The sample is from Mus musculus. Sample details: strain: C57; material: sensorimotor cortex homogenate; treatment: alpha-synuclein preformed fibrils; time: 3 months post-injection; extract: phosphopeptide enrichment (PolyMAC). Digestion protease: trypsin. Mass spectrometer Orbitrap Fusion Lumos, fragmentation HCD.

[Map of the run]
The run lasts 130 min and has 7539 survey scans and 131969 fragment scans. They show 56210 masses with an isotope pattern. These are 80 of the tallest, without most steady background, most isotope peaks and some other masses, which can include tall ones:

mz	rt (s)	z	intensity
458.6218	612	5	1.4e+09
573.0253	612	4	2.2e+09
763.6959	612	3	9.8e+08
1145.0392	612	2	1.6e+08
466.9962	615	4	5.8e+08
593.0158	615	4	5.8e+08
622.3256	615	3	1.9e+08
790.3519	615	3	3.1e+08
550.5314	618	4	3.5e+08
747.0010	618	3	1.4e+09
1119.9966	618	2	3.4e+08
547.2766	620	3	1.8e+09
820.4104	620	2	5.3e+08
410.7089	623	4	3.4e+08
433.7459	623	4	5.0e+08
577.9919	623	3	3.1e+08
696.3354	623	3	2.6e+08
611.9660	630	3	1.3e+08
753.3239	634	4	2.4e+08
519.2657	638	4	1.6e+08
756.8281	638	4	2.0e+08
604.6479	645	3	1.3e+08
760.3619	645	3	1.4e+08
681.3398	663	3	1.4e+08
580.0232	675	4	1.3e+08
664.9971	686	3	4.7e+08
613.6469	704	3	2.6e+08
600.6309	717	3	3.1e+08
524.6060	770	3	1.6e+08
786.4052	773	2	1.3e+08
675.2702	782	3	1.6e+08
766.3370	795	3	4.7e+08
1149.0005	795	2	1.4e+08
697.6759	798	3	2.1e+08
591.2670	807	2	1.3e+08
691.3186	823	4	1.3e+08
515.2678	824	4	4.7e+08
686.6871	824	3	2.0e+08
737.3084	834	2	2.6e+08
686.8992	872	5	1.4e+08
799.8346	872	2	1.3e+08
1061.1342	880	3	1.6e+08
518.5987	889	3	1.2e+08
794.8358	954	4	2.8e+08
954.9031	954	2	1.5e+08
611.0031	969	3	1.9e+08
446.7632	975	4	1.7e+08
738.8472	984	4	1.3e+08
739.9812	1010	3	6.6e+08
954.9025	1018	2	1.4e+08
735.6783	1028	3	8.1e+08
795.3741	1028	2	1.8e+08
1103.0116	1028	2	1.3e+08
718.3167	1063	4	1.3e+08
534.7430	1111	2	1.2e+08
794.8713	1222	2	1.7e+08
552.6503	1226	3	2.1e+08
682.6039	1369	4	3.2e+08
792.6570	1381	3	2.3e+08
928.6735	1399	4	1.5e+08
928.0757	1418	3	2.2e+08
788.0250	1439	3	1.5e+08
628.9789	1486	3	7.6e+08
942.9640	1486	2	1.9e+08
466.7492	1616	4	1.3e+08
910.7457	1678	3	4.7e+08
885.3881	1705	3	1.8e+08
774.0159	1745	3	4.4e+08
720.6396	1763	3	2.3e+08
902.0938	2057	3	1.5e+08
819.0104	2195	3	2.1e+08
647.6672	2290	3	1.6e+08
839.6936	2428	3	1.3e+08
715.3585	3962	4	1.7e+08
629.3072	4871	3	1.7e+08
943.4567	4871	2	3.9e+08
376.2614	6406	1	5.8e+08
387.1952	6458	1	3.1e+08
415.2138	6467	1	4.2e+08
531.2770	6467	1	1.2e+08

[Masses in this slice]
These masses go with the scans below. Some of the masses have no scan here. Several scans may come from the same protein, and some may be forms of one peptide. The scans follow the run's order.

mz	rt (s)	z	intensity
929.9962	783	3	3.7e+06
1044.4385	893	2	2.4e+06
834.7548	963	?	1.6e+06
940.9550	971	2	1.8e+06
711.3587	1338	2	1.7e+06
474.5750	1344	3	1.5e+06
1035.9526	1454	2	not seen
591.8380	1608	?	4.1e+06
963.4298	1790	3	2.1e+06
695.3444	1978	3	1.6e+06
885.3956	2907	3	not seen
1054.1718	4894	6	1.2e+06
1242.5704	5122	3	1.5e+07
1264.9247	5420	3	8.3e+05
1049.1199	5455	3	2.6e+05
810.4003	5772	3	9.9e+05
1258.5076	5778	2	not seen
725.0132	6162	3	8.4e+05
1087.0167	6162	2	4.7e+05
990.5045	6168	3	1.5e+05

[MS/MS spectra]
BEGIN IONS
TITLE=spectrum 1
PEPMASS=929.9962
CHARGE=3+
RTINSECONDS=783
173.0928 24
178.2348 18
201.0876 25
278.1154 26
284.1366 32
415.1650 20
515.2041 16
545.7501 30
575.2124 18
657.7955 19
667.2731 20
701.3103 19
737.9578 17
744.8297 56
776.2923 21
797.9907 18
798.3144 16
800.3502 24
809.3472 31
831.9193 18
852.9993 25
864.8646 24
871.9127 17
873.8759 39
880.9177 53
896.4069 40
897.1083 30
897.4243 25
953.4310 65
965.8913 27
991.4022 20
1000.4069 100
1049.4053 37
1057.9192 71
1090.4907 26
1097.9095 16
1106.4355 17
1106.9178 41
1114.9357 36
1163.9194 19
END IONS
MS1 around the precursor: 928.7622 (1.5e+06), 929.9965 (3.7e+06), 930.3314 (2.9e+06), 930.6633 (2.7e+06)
Ions assigned: 173.0928 -> a2, 201.0876 -> b2, 278.1154 -> internal-YN, 284.1366 -> y2, 515.2041 -> y4, 545.7501 -> y10^2, 575.2124 -> b5-18, 657.7955 -> y12^2, 701.3103 -> y13^2, 744.8297 -> y14^2, 800.3502 -> y15-18^2, 809.3472 -> y15^2, 864.8646 -> y16-18^2, 873.8759 -> y16^2, 896.4069 -> y8, 953.4310 -> y9, 965.8913 -> y18-98^2, 1049.4053 -> y19-98^2, 1090.4907 -> y10, 1106.9178 -> y20-98^2, 1163.9194 -> y21-98^2
Putative peptide: EAYNDS(ph)S(ph)DEESSSHHGPGVQC(cam)AHQ - 0.90 or EAYNDS(ph)SDEES(ph)SSHHGPGVQC(cam)AHQ - 0.05

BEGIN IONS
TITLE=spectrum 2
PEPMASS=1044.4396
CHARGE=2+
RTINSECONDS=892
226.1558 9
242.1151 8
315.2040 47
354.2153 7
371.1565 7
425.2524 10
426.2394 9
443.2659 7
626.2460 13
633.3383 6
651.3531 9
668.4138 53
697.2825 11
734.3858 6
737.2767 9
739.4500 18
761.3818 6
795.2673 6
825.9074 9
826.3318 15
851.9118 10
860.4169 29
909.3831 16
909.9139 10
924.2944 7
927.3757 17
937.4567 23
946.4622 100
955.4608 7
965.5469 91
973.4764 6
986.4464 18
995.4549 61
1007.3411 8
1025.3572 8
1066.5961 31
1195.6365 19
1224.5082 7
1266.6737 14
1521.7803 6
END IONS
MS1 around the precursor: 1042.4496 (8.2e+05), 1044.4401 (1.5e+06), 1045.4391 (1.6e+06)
Ions assigned: 226.1558 -> internal-PK, 242.1151 -> b3-98, 315.2040 -> y3, 354.2153 -> internal-PKQ, 371.1565 -> b4-98, 425.2524 -> y4-18, 426.2394 -> y4-17, 443.2659 -> y4, 651.3531 -> internal-PEAPKQ, 668.4138 -> y6, 739.4500 -> y7, 761.3818 -> y15-98^2, 795.2673 -> b8-98, 825.9074 -> y16-98^2, 924.2944 -> b9-98, 965.5469 -> y9, 995.4549 -> prec-98^2, 1025.3572 -> b10-98, 1066.5961 -> y10, 1195.6365 -> y11, 1266.6737 -> y12
Putative peptide: TAS(ph)EGS(ph)EAETPEAPKQPAK - 0.60 or T(ph)ASEGS(ph)EAETPEAPKQPAK - 0.40

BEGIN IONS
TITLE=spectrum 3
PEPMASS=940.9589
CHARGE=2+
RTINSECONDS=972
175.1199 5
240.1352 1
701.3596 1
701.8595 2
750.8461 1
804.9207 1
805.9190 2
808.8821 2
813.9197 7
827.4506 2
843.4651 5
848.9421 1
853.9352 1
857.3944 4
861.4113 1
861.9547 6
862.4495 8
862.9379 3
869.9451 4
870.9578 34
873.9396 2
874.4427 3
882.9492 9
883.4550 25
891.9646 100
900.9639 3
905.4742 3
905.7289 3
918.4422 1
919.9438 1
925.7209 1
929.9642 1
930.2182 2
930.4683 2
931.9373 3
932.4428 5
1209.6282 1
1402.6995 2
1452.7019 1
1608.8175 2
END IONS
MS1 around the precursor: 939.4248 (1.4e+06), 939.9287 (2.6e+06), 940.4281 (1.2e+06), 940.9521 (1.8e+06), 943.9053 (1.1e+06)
Ions assigned: 175.1199 -> y1, 804.9207 -> b14-98^2, 813.9197 -> y14-98^2, 891.9646 -> prec-98^2, 918.4422 -> y7, 931.9373 -> prec-18^2, 932.4428 -> prec-17^2, 1209.6282 -> b11-98, 1452.7019 -> b13-98, 1608.8175 -> b14-98
Putative peptide: RLS(ph)QIGVENTEENRR - 0.75 or RLSQIGVENT(ph)EENRR - 0.15

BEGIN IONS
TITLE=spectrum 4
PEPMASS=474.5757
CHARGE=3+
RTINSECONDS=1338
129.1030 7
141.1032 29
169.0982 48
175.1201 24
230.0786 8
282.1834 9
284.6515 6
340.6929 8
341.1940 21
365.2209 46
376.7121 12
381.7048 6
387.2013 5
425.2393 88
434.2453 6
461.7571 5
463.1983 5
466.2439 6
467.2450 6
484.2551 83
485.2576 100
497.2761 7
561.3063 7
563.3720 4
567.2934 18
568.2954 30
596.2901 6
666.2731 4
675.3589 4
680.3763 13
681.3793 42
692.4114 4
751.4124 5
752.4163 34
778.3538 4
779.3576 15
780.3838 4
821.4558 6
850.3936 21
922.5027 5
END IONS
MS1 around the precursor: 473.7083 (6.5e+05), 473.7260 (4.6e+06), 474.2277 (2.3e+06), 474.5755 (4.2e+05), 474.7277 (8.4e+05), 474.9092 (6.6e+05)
Ions assigned: 175.1201 -> y1, 230.0786 -> b2, 282.1834 -> y4^2, 461.7571 -> y7^2, 497.2761 -> y8^2, 561.3063 -> y10^2, 563.3720 -> y4, 692.4114 -> y5, 821.4558 -> y6, 922.5027 -> y7
Putative peptide: DNAGAATEEFIKR - 0.90

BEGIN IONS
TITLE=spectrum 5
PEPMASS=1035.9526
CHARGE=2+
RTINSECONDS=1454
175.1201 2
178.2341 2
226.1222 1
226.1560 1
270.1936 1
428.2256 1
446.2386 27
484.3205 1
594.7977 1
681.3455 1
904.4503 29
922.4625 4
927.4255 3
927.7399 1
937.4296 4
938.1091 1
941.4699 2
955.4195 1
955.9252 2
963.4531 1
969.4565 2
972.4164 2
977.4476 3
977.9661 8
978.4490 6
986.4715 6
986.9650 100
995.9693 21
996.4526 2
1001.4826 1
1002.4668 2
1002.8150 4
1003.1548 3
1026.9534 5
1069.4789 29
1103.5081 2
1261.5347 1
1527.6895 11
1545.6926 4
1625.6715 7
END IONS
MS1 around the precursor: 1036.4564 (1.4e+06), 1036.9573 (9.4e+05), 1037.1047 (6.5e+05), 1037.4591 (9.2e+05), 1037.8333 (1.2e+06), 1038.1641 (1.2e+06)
Ions assigned: 175.1201 -> y1, 270.1936 -> b2, 428.2256 -> y4-18, 446.2386 -> y4, 904.4503 -> b9-98, 972.4164 -> y9, 986.9650 -> prec-98^2, 1026.9534 -> prec-18^2, 1069.4789 -> y10, 1527.6895 -> b15-98, 1625.6715 -> b15
Putative peptide: RLPGPC(cam)PGS(ph)PPPC(cam)GDPSSR - 0.90

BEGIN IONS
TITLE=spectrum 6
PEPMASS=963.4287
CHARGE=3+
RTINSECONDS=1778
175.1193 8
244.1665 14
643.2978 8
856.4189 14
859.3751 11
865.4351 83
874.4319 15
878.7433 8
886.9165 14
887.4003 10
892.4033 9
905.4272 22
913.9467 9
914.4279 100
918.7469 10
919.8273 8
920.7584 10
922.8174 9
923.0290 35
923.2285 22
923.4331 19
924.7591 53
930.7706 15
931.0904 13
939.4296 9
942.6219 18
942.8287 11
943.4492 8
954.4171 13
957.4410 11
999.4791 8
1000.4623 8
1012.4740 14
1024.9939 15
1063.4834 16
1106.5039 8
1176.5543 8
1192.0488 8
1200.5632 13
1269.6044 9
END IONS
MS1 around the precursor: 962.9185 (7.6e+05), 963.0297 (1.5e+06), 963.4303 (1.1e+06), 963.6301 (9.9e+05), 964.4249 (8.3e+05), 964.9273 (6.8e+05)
Ions assigned: 175.1193 -> y1, 878.7433 -> y24^3, 886.9165 -> y17^2, 930.7706 -> prec-98^3, 943.4492 -> y18^2, 1012.4740 -> y8, 1024.9939 -> y19^2, 1106.5039 -> y20^2, 1192.0488 -> y22-17^2, 1200.5632 -> y22^2, 1269.6044 -> y11
Putative peptide: SS(ph)PHSTYYIGQSSSGGSIHSNLEQER - 0.55 or S(ph)SPHSTYYIGQSSSGGSIHSNLEQER - 0.30

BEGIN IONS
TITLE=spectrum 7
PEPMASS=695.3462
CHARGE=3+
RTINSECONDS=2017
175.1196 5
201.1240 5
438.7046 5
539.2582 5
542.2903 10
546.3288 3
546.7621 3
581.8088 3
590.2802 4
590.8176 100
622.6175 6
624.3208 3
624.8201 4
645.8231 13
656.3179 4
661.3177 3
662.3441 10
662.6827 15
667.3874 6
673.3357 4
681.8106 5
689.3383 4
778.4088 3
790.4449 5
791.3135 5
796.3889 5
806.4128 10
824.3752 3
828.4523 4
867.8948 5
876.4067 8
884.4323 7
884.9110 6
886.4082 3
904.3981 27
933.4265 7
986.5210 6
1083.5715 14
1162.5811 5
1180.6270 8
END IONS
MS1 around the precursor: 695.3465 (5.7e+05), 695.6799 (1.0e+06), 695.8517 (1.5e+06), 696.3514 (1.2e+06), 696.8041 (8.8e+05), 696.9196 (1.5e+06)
Ions assigned: 175.1196 -> y1, 539.2582 -> b5-98, 542.2903 -> y10^2, 581.8088 -> y11-18^2, 590.8176 -> y11^2, 662.6827 -> prec-98^3, 689.3383 -> prec-18^3, 791.3135 -> b7, 806.4128 -> b8-98, 828.4523 -> y7, 876.4067 -> a8, 904.3981 -> b8, 986.5210 -> y9, 1083.5715 -> y10, 1180.6270 -> y11
Putative peptide: TPRDS(ph)PGIPPSAGAHQLFR - 0.70 or T(ph)PRDSPGIPPSAGAHQLFR - 0.20

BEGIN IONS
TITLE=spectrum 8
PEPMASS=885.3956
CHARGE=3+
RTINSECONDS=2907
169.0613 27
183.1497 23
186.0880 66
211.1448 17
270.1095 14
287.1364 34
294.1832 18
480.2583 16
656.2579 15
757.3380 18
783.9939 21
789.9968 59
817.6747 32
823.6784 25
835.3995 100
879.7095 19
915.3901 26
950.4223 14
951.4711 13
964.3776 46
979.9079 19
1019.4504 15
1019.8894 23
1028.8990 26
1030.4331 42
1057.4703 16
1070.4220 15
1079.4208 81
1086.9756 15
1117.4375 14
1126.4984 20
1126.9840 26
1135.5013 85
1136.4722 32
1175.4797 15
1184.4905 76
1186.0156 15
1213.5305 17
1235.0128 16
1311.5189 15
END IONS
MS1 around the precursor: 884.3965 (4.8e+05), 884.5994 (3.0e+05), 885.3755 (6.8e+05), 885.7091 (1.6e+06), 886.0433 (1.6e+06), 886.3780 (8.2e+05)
Ions assigned: none
Putative peptide: none found

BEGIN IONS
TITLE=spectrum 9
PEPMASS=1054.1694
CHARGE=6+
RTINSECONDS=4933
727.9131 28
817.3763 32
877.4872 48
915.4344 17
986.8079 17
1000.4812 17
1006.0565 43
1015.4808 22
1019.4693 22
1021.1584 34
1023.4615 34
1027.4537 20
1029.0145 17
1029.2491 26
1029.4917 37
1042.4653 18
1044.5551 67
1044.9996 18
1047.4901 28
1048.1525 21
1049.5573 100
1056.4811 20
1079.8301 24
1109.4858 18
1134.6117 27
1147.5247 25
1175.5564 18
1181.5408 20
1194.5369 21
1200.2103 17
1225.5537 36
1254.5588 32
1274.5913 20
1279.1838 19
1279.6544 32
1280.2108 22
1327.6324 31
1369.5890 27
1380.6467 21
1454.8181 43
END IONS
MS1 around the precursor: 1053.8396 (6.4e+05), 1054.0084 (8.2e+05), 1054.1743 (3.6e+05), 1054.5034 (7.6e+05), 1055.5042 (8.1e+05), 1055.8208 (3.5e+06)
Ions assigned: none
Putative peptide: no peptide assigned

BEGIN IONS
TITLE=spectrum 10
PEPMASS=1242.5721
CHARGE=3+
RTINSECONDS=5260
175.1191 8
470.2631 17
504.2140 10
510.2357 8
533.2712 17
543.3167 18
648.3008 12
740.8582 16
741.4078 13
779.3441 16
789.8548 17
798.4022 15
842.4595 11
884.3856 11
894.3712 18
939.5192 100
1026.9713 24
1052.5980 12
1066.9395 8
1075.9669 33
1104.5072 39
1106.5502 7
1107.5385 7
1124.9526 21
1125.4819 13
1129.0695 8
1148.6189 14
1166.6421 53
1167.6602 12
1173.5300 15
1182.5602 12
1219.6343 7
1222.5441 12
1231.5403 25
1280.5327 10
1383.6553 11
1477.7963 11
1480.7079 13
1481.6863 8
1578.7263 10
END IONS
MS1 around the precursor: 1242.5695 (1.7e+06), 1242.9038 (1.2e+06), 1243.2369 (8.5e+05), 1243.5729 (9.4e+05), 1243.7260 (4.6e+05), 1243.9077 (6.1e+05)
Ions assigned: 175.1191 -> y1, 504.2140 -> internal-PSFGD, 533.2712 -> y4, 648.3008 -> y5, 740.8582 -> y13-98^2, 741.4078 -> b7, 779.3441 -> y6, 789.8548 -> y13^2, 894.3712 -> y7, 1075.9669 -> y19-98^2, 1104.5072 -> y9, 1124.9526 -> y19^2, 1125.4819 -> y20-98^2, 1148.6189 -> b11-18, 1166.6421 -> b11, 1173.5300 -> y10-98, 1231.5403 -> y22-98^2, 1280.5327 -> y22^2, 1383.6553 -> y12-98, 1477.7963 -> b14, 1480.7079 -> y13-98
Putative peptide: LAALKDEPQTVPDVPSFGDS(ph)PPLS(ph)PIDMDTQER - 0.70 or LAALKDEPQTVPDVPS(ph)FGDSPPLS(ph)PIDMDTQER - 0.20

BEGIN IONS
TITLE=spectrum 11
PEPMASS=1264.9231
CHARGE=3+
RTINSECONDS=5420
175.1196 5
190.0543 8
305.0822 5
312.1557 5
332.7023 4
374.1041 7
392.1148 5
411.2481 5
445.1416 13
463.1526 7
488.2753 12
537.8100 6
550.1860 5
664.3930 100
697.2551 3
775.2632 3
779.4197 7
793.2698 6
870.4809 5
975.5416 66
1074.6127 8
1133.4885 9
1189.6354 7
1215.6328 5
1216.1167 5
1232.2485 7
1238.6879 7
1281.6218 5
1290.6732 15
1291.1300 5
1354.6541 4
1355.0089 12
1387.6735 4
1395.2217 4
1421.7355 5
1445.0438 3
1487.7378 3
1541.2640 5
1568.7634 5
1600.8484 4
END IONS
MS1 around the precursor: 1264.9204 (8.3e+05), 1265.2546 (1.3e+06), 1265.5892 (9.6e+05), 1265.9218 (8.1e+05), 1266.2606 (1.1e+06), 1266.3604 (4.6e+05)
Ions assigned: 175.1196 -> y1, 190.0543 -> b1, 305.0822 -> b2, 312.1557 -> internal-DVP, 332.7023 -> y6^2, 374.1041 -> b3-18, 392.1148 -> b3, 411.2481 -> y3, 445.1416 -> b4-18, 463.1526 -> b4, 488.2753 -> y9^2, 537.8100 -> y10^2, 550.1860 -> b5, 664.3930 -> y6, 775.2632 -> b7-18, 779.4197 -> y7, 793.2698 -> b7, 975.5416 -> y9, 1074.6127 -> y10, 1133.4885 -> b10, 1189.6354 -> y11, 1232.2485 -> prec-98^3, 1395.2217 -> y26-98^2, 1421.7355 -> y13
Putative peptide: (ac)-M(ox)DSASQDINLNS(ph)PNKGVLSDFMTDVPVDPGVVHR - 0.60 or (ac)-M(ox)DSASQDINLNSPNKGVLS(ph)DFMTDVPVDPGVVHR - 0.40

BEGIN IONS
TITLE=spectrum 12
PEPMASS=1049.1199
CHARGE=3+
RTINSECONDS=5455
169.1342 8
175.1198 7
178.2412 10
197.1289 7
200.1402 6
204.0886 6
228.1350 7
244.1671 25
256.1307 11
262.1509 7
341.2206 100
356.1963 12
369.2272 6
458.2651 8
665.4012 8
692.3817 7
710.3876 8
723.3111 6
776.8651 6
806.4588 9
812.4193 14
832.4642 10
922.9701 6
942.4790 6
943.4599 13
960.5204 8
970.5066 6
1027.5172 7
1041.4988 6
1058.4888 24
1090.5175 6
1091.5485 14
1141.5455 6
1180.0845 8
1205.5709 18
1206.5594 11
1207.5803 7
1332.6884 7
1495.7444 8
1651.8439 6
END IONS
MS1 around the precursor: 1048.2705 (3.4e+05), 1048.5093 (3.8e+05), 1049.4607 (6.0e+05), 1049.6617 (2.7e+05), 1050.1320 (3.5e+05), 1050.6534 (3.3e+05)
Ions assigned: 169.1342 -> internal-PV-28, 197.1289 -> internal-PV, 228.1350 -> a3, 244.1671 -> y2, 256.1307 -> b3, 341.2206 -> y3, 356.1963 -> internal-LNQ, 665.4012 -> internal-PVLNQI, 692.3817 -> b7-18, 710.3876 -> b7, 812.4193 -> y7, 943.4599 -> y8, 1058.4888 -> y9
Putative peptide: SAPVLNQIFEEGES(ph)DDEFDMDENLPPK - 0.90

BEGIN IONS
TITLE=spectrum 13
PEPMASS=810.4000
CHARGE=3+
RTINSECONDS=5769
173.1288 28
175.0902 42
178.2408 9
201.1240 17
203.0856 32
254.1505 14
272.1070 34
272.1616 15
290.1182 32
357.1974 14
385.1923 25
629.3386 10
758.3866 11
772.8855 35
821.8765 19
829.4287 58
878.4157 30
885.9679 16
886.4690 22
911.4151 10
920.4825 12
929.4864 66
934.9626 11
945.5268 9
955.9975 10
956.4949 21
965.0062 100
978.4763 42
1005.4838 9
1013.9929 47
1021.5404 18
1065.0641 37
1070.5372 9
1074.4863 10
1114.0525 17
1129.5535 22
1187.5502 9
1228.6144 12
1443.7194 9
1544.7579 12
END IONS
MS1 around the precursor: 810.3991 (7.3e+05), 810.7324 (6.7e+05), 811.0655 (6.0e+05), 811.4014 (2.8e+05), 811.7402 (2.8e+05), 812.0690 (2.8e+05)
Ions assigned: 173.1288 -> internal-SI-28, 175.0902 -> a2, 201.1240 -> internal-SI, 203.0856 -> b2, 254.1505 -> internal-SIA-18, 272.1070 -> b3-18, 272.1616 -> internal-SIA, 290.1182 -> b3, 385.1923 -> b4-18, 629.3386 -> y5-98, 758.3866 -> y6-98, 772.8855 -> y13-98^2, 821.8765 -> y13^2, 829.4287 -> y14-98^2, 878.4157 -> y14^2, 885.9679 -> y15-98^2, 886.4690 -> y15-98^2 iso1, 929.4864 -> y16-98^2, 934.9626 -> y15^2, 965.0062 -> y17-98^2, 978.4763 -> y16^2, 1005.4838 -> y17-17^2, 1013.9929 -> y17^2, 1021.5404 -> y18-98^2, 1065.0641 -> y19-98^2, 1070.5372 -> y18^2, 1114.0525 -> y19^2, 1129.5535 -> y9-98, 1228.6144 -> y10-98, 1443.7194 -> b14-17, 1544.7579 -> y13-98
Putative peptide: AMSIASILTNTVEELEES(ph)RQK - 0.99

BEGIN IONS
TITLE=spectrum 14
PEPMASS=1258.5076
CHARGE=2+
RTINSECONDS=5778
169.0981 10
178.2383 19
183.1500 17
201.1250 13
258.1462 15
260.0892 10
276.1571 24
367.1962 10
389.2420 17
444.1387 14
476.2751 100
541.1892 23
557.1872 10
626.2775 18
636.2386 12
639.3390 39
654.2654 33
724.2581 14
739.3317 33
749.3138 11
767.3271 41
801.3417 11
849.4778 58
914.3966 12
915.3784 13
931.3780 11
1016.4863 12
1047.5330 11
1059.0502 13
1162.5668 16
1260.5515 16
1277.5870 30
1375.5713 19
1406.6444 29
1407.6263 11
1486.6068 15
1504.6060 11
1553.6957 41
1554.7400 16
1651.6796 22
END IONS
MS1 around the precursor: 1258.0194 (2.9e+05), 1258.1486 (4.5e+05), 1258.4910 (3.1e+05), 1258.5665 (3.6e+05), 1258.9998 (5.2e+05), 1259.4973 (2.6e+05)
Ions assigned: 201.1250 -> internal-SL, 258.1462 -> y2-18, 260.0892 -> internal-SGD, 276.1571 -> y2, 389.2420 -> y3, 476.2751 -> y4, 557.1872 -> b6-98, 639.3390 -> y5, 767.3271 -> b8-98, 849.4778 -> y7, 914.3966 -> b9-98, 1016.4863 -> y8, 1047.5330 -> y9-98, 1162.5668 -> y10-98, 1260.5515 -> y10, 1277.5870 -> y11-98, 1375.5713 -> y11, 1406.6444 -> y12-98, 1486.6068 -> y12-18, 1504.6060 -> y12, 1553.6957 -> y13-98, 1651.6796 -> y13
Putative peptide: (ac)-ASGDDS(ph)PIFEDDES(ph)PLYSLEK - 0.85 or (ac)-AS(ph)GDDSPIFEDDES(ph)PLYSLEK - 0.05

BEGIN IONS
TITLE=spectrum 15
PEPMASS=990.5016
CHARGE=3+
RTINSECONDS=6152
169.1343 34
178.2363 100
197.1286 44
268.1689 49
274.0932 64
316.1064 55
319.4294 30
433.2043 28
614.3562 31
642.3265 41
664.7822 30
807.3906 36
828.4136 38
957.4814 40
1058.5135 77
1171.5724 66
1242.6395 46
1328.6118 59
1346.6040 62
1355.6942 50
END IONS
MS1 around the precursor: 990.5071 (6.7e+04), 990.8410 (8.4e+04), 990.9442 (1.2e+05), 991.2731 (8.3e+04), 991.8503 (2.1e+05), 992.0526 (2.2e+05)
Ions assigned: 169.1343 -> internal-PV-28, 197.1286 -> internal-PV, 642.3265 -> y5, 828.4136 -> y7, 957.4814 -> y8, 1058.5135 -> y9, 1242.6395 -> y11, 1328.6118 -> b13-18, 1346.6040 -> b13, 1355.6942 -> y12
Putative peptide: GPS(ph)PVSLGNQDTLPVAIALTESVNAYFK via the M+1 peak - 0.55 or GPSPVS(ph)LGNQDTLPVAIALTESVNAYFK via the M+1 peak - 0.20 or GPSPVSLGNQDT(ph)LPVAIALTESVNAYFK via the M+1 peak - 0.10

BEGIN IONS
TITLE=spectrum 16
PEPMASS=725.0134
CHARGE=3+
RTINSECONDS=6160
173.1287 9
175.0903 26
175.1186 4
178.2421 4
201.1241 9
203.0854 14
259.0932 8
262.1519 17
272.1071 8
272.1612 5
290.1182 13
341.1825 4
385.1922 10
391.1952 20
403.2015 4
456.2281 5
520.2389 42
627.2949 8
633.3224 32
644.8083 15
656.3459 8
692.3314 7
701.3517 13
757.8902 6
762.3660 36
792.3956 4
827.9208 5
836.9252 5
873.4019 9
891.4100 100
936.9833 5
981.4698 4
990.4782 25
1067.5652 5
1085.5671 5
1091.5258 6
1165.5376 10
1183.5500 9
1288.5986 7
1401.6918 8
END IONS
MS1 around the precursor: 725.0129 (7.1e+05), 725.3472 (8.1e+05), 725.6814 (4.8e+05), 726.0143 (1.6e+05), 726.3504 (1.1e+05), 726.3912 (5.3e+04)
Ions assigned: 173.1287 -> internal-SI-28, 175.0903 -> a2, 175.1186 -> y1, 201.1241 -> internal-SI, 203.0854 -> b2, 259.0932 -> internal-EE, 262.1519 -> y2, 272.1071 -> b3-18, 272.1612 -> internal-SIA, 290.1182 -> b3, 385.1922 -> b4-18, 391.1952 -> y3, 403.2015 -> b4, 456.2281 -> b5-18, 520.2389 -> y4, 633.3224 -> y5, 644.8083 -> y11-98^2, 656.3459 -> b7-18, 701.3517 -> y12-98^2, 757.8902 -> y13-98^2, 762.3660 -> y6, 836.9252 -> y15-98^2, 873.4019 -> y7-18, 891.4100 -> y7, 936.9833 -> y17-98^2, 990.4782 -> y8, 1085.5671 -> b11-98, 1091.5258 -> y9, 1165.5376 -> b11-18, 1183.5500 -> b11, 1288.5986 -> y11-98, 1401.6918 -> y12-98
Putative peptide: AMSIASILT(ph)NTVEELEESR - 0.99

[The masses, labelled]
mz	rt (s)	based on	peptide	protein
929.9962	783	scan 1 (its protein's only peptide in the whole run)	EAYNDS(ph)S(ph)DEESSSHHGPGVQC(cam)AHQ (site uncertain)	Dnaja2 (rests on one peptide)
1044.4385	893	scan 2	TAS(ph)EGS(ph)EAETPEAPKQPAK (site uncertain)	Larp7
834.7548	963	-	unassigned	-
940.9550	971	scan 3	RLS(ph)QIGVENTEENRR (site uncertain)	Aldoc
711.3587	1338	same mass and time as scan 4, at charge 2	DNAGAATEEFIKR	Aldoc
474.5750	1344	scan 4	DNAGAATEEFIKR	Aldoc
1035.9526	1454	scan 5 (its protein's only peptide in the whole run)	RLPGPC(cam)PGS(ph)PPPC(cam)GDPSSR	Cabp1 (rests on one peptide)
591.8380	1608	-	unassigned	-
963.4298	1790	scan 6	SS(ph)PHSTYYIGQSSSGGSIHSNLEQER (site uncertain)	Kidins220
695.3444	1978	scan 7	TPRDS(ph)PGIPPSAGAHQLFR (site uncertain)	Rps6ka1
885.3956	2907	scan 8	unassigned	-
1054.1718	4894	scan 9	unassigned	-
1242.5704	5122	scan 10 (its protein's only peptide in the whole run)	LAALKDEPQTVPDVPSFGDS(ph)PPLS(ph)PIDMDTQER (site uncertain)	Jund (rests on one peptide)
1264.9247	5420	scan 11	(ac)-M(ox)DSASQDINLNS(ph)PNKGVLSDFMTDVPVDPGVVHR (site uncertain)	Tpd52l2
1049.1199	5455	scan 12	SAPVLNQIFEEGES(ph)DDEFDMDENLPPK	Snrk
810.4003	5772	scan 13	AMSIASILTNTVEELEES(ph)RQK	Scn1a
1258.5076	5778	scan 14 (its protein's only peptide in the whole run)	(ac)-ASGDDS(ph)PIFEDDES(ph)PLYSLEK (site uncertain)	Faim (rests on one peptide)
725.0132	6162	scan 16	AMSIASILT(ph)NTVEELEESR	Scn1a
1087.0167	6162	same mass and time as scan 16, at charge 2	AMSIASILT(ph)NTVEELEESR	Scn1a
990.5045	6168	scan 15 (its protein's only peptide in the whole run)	GPS(ph)PVSLGNQDTLPVAIALTESVNAYFK via the M+1 peak (site uncertain)	Fcho2 (rests on one peptide)

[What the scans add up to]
- Scans 3 and 4: 2 peptides of Fructose-bisphosphate aldolase C (Aldoc, P05063). These scans cover residues 43-57 and 319-331 of its 363 residues.
- Scans 13 and 16: 2 peptides of Sodium channel protein type 1 subunit alpha (Scn1a, A2APX8). These scans cover residues 713-733 of its 2009 residues.